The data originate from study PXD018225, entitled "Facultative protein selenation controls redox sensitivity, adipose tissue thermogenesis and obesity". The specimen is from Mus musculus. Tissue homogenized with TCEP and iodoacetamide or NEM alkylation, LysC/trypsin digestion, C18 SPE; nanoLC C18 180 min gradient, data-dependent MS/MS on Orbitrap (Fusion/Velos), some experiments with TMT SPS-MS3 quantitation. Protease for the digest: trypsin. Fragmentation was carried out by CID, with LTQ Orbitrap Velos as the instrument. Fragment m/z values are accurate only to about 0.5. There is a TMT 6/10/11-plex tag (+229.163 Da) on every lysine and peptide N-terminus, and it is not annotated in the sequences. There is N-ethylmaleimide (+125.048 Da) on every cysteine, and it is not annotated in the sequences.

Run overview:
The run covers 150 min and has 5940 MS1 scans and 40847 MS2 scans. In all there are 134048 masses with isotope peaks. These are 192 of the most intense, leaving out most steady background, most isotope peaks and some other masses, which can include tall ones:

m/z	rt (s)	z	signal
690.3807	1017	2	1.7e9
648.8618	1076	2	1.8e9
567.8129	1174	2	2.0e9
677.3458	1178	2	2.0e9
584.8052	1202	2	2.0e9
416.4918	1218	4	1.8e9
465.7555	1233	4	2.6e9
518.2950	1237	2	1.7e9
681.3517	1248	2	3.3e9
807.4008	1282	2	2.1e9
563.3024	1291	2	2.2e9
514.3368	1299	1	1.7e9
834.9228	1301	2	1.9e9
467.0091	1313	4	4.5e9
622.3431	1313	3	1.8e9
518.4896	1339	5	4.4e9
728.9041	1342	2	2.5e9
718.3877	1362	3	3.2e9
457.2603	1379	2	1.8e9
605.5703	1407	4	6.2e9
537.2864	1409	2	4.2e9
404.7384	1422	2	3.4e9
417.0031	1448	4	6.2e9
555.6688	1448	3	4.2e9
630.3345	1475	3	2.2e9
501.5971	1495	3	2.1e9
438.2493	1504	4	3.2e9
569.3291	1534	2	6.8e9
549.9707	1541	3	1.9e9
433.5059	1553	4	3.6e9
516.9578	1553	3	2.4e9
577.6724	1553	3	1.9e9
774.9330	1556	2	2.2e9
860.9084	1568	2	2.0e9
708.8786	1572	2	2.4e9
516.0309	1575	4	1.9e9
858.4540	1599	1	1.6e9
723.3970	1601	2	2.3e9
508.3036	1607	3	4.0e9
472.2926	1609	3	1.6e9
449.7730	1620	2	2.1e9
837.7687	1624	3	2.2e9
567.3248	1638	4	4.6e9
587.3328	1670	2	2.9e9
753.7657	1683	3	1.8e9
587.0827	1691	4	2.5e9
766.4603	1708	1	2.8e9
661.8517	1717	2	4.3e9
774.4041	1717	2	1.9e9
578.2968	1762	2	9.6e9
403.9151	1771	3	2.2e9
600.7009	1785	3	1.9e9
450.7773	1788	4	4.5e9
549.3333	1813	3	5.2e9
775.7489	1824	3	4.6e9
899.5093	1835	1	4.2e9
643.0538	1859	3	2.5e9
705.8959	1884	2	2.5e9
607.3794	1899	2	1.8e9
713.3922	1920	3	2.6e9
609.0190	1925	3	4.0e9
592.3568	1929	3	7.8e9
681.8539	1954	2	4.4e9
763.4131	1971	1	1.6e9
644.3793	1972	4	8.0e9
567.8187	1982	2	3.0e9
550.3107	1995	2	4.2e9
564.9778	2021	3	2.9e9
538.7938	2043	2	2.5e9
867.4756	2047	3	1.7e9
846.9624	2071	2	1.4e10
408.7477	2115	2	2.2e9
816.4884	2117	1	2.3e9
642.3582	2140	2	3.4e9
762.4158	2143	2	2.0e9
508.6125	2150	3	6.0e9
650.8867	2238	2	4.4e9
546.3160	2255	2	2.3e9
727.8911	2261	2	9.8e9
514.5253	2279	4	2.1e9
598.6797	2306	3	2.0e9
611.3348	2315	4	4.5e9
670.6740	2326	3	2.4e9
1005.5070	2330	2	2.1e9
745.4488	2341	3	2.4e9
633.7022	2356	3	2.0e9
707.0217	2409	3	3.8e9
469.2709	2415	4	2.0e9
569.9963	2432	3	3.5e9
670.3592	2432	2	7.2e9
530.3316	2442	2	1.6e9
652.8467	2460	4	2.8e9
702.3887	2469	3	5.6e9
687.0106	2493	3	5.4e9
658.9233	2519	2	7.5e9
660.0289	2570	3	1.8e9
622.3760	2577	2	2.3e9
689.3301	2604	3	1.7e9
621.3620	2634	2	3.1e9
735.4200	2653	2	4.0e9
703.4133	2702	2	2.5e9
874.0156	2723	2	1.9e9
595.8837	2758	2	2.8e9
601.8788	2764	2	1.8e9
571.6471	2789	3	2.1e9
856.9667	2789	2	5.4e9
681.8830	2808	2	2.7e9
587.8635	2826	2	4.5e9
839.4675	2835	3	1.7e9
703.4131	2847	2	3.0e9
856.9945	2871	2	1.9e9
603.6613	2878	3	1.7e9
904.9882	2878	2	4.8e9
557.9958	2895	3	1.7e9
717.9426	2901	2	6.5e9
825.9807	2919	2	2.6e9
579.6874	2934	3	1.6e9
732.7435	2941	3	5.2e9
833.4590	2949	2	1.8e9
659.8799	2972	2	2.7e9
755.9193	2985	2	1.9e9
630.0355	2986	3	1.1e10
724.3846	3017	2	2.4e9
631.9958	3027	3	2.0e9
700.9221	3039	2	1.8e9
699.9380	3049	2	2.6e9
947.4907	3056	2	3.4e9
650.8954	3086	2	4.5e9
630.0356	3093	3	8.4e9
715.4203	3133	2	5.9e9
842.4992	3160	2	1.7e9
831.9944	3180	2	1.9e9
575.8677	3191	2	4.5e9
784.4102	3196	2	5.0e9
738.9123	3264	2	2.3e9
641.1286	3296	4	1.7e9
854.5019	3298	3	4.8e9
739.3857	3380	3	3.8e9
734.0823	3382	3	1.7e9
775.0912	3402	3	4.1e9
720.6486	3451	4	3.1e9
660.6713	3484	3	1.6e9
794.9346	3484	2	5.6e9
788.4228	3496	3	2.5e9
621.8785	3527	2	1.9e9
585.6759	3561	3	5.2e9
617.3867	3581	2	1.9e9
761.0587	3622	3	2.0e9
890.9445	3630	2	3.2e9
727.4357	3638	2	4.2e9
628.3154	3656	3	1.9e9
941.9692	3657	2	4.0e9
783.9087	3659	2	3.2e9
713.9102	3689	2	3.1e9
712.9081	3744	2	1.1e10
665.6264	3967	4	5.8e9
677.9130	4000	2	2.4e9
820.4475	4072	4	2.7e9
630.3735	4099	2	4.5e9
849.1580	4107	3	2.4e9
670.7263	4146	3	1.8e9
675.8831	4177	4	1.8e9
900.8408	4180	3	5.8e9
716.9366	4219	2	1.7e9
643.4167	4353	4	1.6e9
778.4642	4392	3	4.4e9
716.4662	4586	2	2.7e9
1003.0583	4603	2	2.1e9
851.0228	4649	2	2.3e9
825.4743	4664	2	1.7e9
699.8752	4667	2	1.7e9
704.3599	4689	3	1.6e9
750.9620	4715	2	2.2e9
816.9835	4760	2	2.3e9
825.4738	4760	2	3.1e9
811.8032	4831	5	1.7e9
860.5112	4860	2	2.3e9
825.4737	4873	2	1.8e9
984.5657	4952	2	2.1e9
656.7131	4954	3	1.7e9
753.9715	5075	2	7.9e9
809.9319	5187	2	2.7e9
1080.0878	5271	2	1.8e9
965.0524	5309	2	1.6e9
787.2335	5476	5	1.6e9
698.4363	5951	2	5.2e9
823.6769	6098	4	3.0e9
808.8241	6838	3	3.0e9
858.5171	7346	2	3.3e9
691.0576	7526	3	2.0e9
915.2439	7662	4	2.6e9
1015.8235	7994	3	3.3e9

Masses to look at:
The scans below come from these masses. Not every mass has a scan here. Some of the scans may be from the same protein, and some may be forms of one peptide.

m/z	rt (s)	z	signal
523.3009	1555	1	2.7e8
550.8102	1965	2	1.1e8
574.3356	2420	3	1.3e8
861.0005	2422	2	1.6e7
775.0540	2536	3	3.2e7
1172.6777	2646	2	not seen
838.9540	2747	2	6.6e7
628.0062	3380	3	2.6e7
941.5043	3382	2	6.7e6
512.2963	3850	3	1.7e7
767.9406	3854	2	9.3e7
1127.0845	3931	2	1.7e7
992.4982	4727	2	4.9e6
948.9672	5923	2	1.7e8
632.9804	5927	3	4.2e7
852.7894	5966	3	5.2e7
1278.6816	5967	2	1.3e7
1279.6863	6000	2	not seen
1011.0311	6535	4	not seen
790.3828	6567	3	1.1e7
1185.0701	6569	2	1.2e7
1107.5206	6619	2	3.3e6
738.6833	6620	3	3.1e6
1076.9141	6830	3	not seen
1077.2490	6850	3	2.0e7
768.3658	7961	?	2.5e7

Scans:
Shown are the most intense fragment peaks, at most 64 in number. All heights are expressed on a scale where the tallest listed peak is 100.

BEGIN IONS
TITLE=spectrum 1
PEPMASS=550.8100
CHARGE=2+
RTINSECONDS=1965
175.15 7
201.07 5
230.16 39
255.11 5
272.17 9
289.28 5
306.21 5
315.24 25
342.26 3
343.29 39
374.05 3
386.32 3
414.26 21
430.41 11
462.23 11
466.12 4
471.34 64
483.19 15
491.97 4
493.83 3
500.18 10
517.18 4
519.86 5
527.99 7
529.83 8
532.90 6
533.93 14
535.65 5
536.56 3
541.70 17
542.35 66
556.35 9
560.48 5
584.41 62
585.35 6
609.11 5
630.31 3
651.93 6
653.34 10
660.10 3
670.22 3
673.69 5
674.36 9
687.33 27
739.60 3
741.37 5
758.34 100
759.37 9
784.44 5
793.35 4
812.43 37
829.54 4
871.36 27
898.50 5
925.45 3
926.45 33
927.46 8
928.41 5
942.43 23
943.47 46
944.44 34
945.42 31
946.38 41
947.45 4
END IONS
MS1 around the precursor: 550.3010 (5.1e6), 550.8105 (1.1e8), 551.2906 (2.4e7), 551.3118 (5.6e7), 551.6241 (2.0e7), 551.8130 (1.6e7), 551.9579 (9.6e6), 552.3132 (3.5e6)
Peptide: IAGLCNR (prob. 0.99)
Peak assignments: y6 758.34, b3 471.34, b4 584.41, b1 343.29, b5 812.43, b6 926.45, y5 687.33, a1 315.24, b2 414.26, precursor-H2O(2+) 541.70, y3-NH3 500.18, a4 556.35, y6+i 759.37, y2-NH3 272.17, b6+i 927.46, y1 175.15, b4+i 585.35, a5 784.44, y2 289.28, a6 898.50, y6-NH3 741.37, y3 517.18, a2 386.32, y4 630.31, y5-NH3 670.22

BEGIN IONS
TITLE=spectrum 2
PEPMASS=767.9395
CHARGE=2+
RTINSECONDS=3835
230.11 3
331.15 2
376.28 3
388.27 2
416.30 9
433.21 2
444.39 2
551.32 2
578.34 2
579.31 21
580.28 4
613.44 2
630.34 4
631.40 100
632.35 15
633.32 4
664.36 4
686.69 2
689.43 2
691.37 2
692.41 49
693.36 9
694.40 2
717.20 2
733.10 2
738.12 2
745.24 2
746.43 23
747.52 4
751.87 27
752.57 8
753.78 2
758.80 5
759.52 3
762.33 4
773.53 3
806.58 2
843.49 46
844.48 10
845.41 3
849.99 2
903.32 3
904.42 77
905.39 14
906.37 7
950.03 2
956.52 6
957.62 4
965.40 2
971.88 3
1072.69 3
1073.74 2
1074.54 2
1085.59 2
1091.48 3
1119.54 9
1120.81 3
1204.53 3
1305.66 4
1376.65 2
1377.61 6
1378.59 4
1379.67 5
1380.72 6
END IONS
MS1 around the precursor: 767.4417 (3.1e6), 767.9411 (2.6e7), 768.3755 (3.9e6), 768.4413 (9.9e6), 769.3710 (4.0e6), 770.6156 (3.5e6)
Peptide: WYIPDPTGK (prob. 0.99)
Peak assignments: y4 631.40, b5 904.42, b3 692.41, y6 843.49, y5 746.43, b2 579.31, y4+i 632.35, b5+i 905.39, y6+i 844.48, b1 416.30, y8 1119.54, b3+i 693.36, y7 956.52, y7+i 957.62, y5+i 747.52, a3 664.36, b2+i 580.28, y1 376.28, y2 433.21, a2 551.32, y4-H2O 613.44, a1 388.27

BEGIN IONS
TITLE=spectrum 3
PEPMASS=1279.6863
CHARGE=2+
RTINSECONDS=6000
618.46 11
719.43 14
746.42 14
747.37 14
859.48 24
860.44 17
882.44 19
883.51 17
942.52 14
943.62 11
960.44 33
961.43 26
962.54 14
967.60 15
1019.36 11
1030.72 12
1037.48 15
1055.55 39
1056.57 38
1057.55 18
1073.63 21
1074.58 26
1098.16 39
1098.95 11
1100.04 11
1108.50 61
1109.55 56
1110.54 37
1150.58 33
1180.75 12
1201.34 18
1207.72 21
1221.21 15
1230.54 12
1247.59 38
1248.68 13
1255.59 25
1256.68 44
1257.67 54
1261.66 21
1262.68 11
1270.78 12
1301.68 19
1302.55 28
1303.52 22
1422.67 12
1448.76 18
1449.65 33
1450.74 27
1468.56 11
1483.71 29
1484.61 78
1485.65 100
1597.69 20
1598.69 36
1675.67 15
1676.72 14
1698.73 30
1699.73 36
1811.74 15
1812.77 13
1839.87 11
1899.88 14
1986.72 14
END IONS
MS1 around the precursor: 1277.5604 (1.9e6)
Peptide: ITQSSLTICFPEYTGANK picked at isotope +2 (prob. 0.98)
Peak assignments: y8 1108.50, b8-H2O 1055.55, b7 960.44, y10 1483.71, y9 1255.59, b6 859.48, b8 1073.63, y6 882.44, b9 1301.68, b10 1448.76, y5 719.43, b7-H2O 942.52, b5 746.42, y4 618.46

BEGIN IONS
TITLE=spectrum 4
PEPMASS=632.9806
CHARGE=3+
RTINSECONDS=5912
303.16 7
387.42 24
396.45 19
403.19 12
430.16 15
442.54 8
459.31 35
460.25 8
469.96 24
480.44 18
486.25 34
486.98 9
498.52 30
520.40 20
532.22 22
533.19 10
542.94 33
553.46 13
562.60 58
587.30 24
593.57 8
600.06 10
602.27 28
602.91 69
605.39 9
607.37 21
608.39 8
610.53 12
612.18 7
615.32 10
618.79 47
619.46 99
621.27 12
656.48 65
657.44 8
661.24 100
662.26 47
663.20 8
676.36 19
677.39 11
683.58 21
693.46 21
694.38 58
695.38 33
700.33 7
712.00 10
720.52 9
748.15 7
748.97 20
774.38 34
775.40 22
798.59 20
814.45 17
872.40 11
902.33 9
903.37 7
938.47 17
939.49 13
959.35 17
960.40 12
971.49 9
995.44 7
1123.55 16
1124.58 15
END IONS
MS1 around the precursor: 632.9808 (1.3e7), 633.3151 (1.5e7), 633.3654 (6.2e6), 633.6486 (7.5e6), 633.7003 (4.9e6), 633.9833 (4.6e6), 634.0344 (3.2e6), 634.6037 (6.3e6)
Peptide: VMFSPFGQIEECR (prob. 0.99)
Peak assignments: y4 661.24, b4 694.38, b8(2+) 562.60, b9(2+) 618.79, y4+i 662.26, y5 774.38, b4+i 695.38, b7(2+) 498.52, y9(2+) 602.27, b6(2+) 469.96, y3 532.22, y5+i 775.40, b3 607.37, b10(2+) 683.58, b4-H2O 676.36, y7(2+) 480.44, b6 938.47, y7 959.35, b8 1123.55, y7+i 960.40, y2 403.19, b4-H2O+i 677.39, y3+i 533.19, y6 902.33, b3+i 608.39, b11(2+) 748.15, b7 995.44

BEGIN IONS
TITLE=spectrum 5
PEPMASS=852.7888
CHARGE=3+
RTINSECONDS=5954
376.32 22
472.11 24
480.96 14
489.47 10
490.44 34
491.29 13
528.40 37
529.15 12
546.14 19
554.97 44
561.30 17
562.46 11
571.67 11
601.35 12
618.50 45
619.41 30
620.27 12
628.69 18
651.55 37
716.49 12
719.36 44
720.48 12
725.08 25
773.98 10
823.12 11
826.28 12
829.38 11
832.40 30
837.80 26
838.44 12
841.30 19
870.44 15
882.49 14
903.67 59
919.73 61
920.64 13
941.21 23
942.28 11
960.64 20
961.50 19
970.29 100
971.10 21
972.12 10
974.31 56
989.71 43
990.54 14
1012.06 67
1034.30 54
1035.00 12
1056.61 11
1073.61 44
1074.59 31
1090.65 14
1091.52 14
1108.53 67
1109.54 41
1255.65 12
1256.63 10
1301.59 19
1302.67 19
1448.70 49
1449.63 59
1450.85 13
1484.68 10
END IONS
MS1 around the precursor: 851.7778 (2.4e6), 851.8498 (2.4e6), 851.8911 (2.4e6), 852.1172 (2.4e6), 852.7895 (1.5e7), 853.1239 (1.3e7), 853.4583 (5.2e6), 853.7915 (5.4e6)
Peptide: ITQSSLTICFPEYTGANK (prob. 0.99)
Peak assignments: b14(2+) 970.29, y8 1108.53, b13(2+) 919.73, b16(2+) 1034.30, b10 1448.70, y4 618.50, b8 1073.61, y5 719.36, y8(2+) 554.97, b15-H2O(2+) 989.71, y8+i 1109.54, b9(2+) 651.55, y2 490.44, b8+i 1074.59, b12(2+) 837.80, b10(2+) 725.08, y1 376.32, b7 960.64, b9+i 1302.67, b9 1301.59, y9(2+) 628.69, y3 561.30, y6 882.49, y2+i 491.29, y9 1255.65, y5+i 720.48, y4-NH3 601.35, b8-NH3 1056.61, y9+i 1256.63

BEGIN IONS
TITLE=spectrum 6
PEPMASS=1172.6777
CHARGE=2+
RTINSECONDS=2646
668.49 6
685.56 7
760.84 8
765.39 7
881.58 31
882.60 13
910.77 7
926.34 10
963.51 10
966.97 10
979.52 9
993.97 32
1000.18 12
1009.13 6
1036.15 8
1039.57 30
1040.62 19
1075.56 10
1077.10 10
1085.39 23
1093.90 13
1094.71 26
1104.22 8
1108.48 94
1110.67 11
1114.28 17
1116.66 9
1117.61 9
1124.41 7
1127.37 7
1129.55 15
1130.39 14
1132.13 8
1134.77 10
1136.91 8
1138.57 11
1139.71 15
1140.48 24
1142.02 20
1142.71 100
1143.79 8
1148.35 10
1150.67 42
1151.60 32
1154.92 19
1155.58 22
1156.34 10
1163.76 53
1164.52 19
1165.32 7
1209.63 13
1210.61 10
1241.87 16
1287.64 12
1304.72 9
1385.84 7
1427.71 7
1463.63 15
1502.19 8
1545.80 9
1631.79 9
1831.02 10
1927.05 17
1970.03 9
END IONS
Peptide: QPLTIQEVAPRPVGPQEVR picked at isotope +1 (prob. 0.80) or QPLTIQ[+0.9840]EVAPRPVGPQEVR (prob. 0.05)
Peak assignments (first sequence): y18(2+) 993.97, y8 881.58, b7 1039.57, b18(2+) 1085.39, b7+i 1040.62, b9 1209.63, y12-NH3 1287.64, b8 1138.57, a8 1110.67, y10 1134.77, b9+i 1210.61, y12 1304.72, y10-H2O 1116.66, b6 910.77, y6 685.56, b5-NH3 765.39, y6-NH3 668.49

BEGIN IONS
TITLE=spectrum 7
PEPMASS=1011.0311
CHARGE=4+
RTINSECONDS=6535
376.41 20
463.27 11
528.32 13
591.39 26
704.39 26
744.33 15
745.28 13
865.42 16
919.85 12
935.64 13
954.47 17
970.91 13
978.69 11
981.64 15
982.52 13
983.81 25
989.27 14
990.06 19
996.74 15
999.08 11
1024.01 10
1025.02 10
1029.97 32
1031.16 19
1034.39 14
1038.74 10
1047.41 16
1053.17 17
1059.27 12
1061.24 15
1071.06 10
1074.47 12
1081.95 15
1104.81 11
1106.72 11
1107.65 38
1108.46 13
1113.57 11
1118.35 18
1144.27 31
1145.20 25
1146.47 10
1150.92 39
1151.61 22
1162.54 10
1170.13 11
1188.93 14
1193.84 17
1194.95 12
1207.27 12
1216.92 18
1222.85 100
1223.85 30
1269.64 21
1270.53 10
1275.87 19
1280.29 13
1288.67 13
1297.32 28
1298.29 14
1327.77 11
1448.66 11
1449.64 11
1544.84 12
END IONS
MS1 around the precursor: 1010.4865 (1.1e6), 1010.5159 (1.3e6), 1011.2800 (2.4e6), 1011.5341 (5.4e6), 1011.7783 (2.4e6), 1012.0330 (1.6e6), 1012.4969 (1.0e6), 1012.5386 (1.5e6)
Relative to scan 5, the neutral mass is about 1484.75 Da heavier. The peaks in common include scan 5's b10, b16(2+) and y1. Shifted by that mass, divided by the ion's charge: scan 5's y8(2+) to 1297.32 (y19(2+) here).
Peptide: ITQSSLTICFPEYTGANKYDEAASYIQSK (prob. 0.90)
Peak assignments: y19(2+) 1297.32, y4 704.39, y3 591.39, b18(2+) 1269.64, y1 376.41, y6 954.47, y19(3+) 865.42, b16(2+) 1034.39, y2 463.27, b10 1448.66, b10+i 1449.64, b16-H2O(2+) 1025.02, y14(2+) 1024.01

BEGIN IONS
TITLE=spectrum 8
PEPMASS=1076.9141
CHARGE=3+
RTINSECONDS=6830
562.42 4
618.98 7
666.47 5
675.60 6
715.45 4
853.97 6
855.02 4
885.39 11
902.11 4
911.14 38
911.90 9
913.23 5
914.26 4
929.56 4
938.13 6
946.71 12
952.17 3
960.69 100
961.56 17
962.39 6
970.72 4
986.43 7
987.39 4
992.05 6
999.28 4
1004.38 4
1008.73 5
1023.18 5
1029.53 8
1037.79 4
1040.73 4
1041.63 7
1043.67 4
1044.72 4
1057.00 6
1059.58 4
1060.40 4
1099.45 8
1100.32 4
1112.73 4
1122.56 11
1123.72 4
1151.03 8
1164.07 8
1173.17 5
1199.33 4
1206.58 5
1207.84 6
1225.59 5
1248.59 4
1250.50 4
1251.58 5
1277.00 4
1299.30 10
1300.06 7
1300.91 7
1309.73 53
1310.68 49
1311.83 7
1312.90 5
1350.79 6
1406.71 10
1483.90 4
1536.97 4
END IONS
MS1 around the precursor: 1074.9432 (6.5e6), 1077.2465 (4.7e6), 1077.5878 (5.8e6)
Peptide: GTVIDVDHGIICENVPIITPAGEVVASR (prob. 0.99)
Peak assignments: b15(2+) 960.69, y13 1309.73, y13+i 1310.68, b14(2+) 911.14, b18(2+) 1122.56, y9 885.39, y11 1099.45, y21(2+) 1151.03, y10 986.43, b7 929.56, b5 715.45, y10+i 987.39, y11+i 1100.32

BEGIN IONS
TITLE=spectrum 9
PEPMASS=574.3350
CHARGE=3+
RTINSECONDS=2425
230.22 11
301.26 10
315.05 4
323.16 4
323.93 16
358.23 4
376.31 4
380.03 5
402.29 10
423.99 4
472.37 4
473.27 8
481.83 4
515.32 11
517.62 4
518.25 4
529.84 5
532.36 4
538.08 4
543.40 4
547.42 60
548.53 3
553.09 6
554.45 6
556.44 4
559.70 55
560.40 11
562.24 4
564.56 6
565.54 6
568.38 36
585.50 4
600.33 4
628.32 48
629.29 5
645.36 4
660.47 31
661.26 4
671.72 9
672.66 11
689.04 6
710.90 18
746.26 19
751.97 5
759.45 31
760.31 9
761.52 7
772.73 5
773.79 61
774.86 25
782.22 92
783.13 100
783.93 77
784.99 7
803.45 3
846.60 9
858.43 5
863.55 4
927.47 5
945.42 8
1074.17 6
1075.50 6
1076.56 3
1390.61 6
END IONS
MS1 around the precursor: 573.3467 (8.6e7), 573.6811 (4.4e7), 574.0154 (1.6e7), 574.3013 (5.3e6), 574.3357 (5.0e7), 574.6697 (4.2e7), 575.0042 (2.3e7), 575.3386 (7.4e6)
Peptide: ATPEMVSMLKR (prob. 0.99)
Peak assignments: b10(2+) 773.79, y7(2+) 547.42, b4 628.32, precursor-H2O(3+) 568.38, y9(2+) 660.47, b5 759.45, y10(2+) 710.90, y2-NH3 515.32, b1 301.26, b2 402.29, b5+i 760.31, y5-NH3 846.60, b7 945.42, b4+i 629.29, b7-H2O 927.47, b8-H2O(2+) 529.84, b6 858.43, y6(2+) 481.83, y3 645.36, y5 863.55, y2 532.36

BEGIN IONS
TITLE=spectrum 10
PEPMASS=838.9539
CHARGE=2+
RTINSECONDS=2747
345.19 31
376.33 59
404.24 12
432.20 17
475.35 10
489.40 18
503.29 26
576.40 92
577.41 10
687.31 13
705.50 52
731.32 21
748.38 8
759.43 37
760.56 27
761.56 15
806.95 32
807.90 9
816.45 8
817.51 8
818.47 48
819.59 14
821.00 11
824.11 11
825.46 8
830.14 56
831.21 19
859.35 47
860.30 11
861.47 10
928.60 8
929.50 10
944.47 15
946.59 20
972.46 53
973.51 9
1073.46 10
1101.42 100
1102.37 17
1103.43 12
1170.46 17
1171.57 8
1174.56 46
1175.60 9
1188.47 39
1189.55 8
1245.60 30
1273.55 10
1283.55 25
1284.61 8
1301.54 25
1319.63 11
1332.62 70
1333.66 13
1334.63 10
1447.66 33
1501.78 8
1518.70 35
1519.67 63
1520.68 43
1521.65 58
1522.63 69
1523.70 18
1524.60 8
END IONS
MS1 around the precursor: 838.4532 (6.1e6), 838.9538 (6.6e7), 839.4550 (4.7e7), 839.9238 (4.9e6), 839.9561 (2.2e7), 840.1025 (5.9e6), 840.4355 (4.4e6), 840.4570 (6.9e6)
Peptide: DSACQLESLK (prob. 0.99)
Peak assignments: b7 1101.42, y3 576.40, y9 1332.62, y1 376.33, precursor-H2O(2+) 830.14, b6 972.46, y4 705.50, y5 818.47, b5 859.35, y7 1174.56, b8 1188.47, b1 345.19, y8 1245.60, b3 503.29, b9-H2O 1283.55, b9 1301.54, b4 731.32, y6 946.59, y2 489.40, b2 432.20, b8-H2O 1170.46, b7+i 1102.37, a6 944.47, y5+i 819.59, y9+i 1333.66, y4-H2O 687.31, a2 404.24, b5+i 860.30, a9 1273.55, y6-NH3 929.50, y3+i 577.41, a7 1073.46, a3 475.35, b6+i 973.51, y7+i 1175.60, b8+i 1189.55, y6-H2O 928.60

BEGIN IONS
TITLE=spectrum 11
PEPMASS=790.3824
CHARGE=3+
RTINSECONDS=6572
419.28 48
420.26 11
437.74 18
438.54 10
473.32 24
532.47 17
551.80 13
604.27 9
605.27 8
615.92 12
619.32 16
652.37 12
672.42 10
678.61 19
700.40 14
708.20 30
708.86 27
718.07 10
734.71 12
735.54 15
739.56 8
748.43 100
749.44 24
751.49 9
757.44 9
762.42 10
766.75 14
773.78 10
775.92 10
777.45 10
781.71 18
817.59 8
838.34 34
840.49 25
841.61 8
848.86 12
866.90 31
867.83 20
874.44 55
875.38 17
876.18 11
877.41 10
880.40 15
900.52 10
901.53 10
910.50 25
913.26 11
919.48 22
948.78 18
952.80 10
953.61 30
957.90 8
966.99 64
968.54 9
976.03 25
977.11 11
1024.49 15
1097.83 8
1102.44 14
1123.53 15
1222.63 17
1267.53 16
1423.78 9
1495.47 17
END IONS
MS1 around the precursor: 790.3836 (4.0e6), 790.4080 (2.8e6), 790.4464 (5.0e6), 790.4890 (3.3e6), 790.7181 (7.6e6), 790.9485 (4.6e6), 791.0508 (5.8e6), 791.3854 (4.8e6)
Peptide: TYGTWWDQCPSASLPFR (prob. 0.99)
Peak assignments: b9(2+) 748.43, b14-H2O(2+) 966.99, y8 874.44, y3 419.28, b5 838.34, b12-H2O(2+) 866.90, b14(2+) 976.03, b11(2+) 840.49, b13(2+) 919.48, y8(2+) 437.74, y8+i 875.38, b9 1495.47, y4 532.47, b8 1267.53, y5 619.32, b6 or b15(2+) 1024.49, y9 1102.44, y12(2+) 766.75, y9(2+) 551.80, b4 652.37, y10(2+) 615.92, y3+i 420.26, y7 777.45, y6-H2O 672.42, b16(2+) 1097.83

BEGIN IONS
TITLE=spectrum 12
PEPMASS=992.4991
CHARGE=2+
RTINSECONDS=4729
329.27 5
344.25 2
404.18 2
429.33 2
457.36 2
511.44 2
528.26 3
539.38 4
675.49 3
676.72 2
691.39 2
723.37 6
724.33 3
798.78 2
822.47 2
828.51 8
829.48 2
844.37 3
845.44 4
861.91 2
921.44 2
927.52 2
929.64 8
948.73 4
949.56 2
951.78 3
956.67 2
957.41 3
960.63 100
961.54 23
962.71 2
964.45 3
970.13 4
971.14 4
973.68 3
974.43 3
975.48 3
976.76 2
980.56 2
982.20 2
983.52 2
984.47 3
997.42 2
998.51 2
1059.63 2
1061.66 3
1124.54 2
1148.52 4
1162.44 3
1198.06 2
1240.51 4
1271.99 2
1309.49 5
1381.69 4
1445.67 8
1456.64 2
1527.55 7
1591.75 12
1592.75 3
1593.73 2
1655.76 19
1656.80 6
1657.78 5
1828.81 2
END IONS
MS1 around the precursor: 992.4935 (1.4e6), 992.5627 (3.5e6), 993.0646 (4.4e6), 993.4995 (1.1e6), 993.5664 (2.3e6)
Peptide: NIAFFSTNCVEGTAR (prob. 0.90)
Peak assignments: y13 1527.55, y11 1309.49, y3-H2O 329.27, y10 1162.44, b3 528.26, b4 675.49, y8 974.43, y8-NH3 957.41, precursor-H2O(2+) 983.52, b2 457.36, y12 1456.64, b1 344.25, b5 822.47, b8 1124.54, y4 404.18, a2 429.33

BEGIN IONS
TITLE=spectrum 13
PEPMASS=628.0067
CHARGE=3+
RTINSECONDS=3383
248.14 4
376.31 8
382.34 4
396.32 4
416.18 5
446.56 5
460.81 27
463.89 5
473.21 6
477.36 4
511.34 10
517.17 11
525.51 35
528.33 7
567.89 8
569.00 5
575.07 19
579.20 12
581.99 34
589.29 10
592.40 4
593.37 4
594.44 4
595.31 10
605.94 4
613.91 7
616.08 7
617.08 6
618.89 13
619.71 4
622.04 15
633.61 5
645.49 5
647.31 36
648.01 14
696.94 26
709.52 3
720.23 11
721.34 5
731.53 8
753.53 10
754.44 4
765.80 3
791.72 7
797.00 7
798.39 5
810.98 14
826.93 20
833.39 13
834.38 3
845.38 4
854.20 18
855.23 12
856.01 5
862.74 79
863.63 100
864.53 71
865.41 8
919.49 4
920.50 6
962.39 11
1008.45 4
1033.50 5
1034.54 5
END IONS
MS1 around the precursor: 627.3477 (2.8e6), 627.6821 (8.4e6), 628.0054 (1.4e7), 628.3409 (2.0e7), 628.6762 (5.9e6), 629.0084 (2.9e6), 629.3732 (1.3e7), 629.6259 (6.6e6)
Peptide: GKFEELMVCSR (prob. 0.99)
Peak assignments: b7(2+) 647.31, b5(2+) 525.51, b6(2+) 581.99, b4(2+) 460.81, b8(2+) 696.94, precursor-H2O(3+) 622.04, b9(2+) 810.98, y6 833.39, y7 962.39, y5 720.23, y4 589.29, b4 920.50, y10(2+) 798.39, y5+i 721.34, y6+i 834.38

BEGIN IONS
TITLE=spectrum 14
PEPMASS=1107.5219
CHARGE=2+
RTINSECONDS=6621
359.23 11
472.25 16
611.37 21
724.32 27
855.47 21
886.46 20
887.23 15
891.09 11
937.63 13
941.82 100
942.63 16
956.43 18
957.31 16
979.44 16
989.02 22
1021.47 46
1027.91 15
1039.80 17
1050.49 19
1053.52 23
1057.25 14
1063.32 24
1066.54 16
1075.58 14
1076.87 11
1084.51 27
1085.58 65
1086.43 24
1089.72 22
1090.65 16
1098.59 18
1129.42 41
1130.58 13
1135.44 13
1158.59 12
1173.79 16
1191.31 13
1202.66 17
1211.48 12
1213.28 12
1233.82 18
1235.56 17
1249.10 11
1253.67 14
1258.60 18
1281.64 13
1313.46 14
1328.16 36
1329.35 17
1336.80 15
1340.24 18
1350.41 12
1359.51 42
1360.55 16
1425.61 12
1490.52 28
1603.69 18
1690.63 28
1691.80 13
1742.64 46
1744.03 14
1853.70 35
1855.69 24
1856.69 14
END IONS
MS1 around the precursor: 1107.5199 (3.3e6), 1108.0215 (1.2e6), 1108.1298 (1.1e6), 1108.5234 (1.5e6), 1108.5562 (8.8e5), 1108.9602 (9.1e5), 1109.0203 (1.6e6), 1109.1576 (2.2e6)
Peptide: MYSLMTECWNEIPSR (prob. 0.99)
Peak assignments: b7 1085.58, b11 1742.64, y10 1359.51, y8 1129.42, y14 1853.70, y11 1490.52, y13 1690.63, b4 724.32, b12 1855.69, b7+i 1086.43, b3 611.37, b5 855.47, b6 956.43, y9 1258.60, precursor-H2O(2+) 1098.59, y12 1603.69, y10+i 1360.55, y4 472.25, b12+i 1856.69, b8 1313.46, y13+i 1691.80, y8+i 1130.58, y3 359.23

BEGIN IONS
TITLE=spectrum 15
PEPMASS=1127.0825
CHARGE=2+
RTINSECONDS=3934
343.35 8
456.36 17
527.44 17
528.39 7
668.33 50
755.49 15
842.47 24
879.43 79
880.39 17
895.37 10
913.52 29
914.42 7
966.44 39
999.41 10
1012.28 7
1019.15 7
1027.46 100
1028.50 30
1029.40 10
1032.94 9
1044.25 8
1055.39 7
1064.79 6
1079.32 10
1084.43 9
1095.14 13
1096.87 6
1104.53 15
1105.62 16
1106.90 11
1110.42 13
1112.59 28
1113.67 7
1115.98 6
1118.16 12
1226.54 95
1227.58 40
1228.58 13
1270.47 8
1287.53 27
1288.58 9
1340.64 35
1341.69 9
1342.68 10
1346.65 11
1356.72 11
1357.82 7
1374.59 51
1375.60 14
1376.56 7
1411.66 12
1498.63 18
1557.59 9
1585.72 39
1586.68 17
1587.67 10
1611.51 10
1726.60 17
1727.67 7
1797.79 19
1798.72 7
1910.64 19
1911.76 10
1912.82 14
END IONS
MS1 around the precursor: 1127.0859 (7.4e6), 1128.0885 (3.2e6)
Peptide: ILACSANPYSPNPPAEVR (prob. 0.99)
Peak assignments: b7 1027.46, y11 1226.54, y8 879.43, b10 1374.59, y6 668.33, y11+i 1227.58, y9 966.44, b12 1585.72, y12 1340.64, b7+i 1028.50, b6 913.52, y10-NH3 1112.59, b9 1287.53, b5 842.47, y17 1910.64, y16 1797.79, y14 1498.63, y15 1726.60, b3 527.44, y8+i 880.39, b2 456.36, b12+i 1586.68, b4 755.49, b10+i 1375.60, precursor-H2O(2+) 1118.16, y13 1411.66, a10 1346.65, b10-H2O 1356.72, a7 999.41, y17+i 1911.76, b6-H2O 895.37, b9+i 1288.58, y12+i 1341.69, b9-NH3 1270.47, b1 343.35, y15+i 1727.67, b6+i 914.42, b10-H2O+i 1357.82, y10-NH3+i 1113.67, y16+i 1798.72, b3+i 528.39

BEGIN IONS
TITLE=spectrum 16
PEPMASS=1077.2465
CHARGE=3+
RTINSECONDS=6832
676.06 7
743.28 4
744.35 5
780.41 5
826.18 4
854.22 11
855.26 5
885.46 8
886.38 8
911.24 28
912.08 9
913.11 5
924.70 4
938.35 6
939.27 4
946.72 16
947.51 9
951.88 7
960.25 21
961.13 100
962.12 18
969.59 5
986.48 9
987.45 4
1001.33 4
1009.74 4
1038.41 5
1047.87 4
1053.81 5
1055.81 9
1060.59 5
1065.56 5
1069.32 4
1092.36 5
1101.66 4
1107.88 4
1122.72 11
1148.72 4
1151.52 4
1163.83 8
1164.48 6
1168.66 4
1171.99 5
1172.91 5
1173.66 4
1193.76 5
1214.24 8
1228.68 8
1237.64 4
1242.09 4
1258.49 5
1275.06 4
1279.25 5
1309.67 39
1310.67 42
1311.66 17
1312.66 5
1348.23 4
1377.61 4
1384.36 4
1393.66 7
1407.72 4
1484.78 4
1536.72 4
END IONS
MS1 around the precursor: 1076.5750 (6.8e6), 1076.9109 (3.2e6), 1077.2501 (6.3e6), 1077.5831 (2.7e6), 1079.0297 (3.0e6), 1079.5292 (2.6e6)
Peptide: none found

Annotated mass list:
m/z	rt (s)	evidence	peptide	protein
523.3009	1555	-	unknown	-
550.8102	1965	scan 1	IAGLCNR	Atp1a1 (or a close relative)
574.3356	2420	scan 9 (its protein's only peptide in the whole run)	ATPEMVSMLKR	Gcdh (rests on one peptide)
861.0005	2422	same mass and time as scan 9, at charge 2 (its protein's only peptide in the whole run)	ATPEMVSMLKR	Gcdh (rests on one peptide)
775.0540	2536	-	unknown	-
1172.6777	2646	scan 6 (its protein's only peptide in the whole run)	QPLTIQEVAPRPVGPQEVR picked at isotope +1 (uncertain)	Cryzl2 (rests on one peptide)
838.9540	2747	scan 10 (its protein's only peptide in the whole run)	DSACQLESLK	Rnh1 (rests on one peptide)
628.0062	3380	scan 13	GKFEELMVCSR	Hip1
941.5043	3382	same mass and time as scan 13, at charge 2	GKFEELMVCSR	Hip1
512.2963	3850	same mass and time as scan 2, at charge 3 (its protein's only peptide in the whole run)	WYIPDPTGK	Glt8d1 (rests on one peptide)
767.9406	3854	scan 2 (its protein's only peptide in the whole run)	WYIPDPTGK	Glt8d1 (rests on one peptide)
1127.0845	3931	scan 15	ILACSANPYSPNPPAEVR	Fbxl4
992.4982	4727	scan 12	NIAFFSTNCVEGTAR	Atp1a1
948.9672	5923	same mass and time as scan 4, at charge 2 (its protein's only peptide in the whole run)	VMFSPFGQIEECR	Celf2 (rests on one peptide)
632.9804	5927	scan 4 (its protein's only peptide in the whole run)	VMFSPFGQIEECR	Celf2 (rests on one peptide)
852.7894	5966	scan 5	ITQSSLTICFPEYTGANK	Gnai2
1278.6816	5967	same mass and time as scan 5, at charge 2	ITQSSLTICFPEYTGANK	Gnai2
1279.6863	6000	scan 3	ITQSSLTICFPEYTGANK picked at isotope +2	Gnai2
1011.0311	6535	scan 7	ITQSSLTICFPEYTGANKYDEAASYIQSK	Gnai2
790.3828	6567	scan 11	TYGTWWDQCPSASLPFR	Fbxl4
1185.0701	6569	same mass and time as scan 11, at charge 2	TYGTWWDQCPSASLPFR	Fbxl4
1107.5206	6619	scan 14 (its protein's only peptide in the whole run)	MYSLMTECWNEIPSR	Ror1 (rests on one peptide)
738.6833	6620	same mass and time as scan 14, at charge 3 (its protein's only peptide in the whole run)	MYSLMTECWNEIPSR	Ror1 (rests on one peptide)
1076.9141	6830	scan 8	GTVIDVDHGIICENVPIITPAGEVVASR	Abcd2
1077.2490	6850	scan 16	unknown	-
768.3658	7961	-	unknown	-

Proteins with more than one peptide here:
- Scans 1 and 12: 2 peptides of Sodium/potassium-transporting ATPase subunit alpha-1 (Atp1a1, Q8VDN2). These scans cover residues 241-255 and 424-430 of its 1023 residues. 1 of the peptides could also come from a close relative.
- Scans 3, 5 and 7: 2 peptides of Guanine nucleotide-binding protein G(i) subunit alpha-2 (Gnai2, P08752). These scans cover residues 279-307 of its 355 residues.
- Scans 11 and 15: 2 peptides of F-box/LRR-repeat protein 4 (Fbxl4, Q8BH70). These scans cover residues 99-115 and 154-171 of its 621 residues.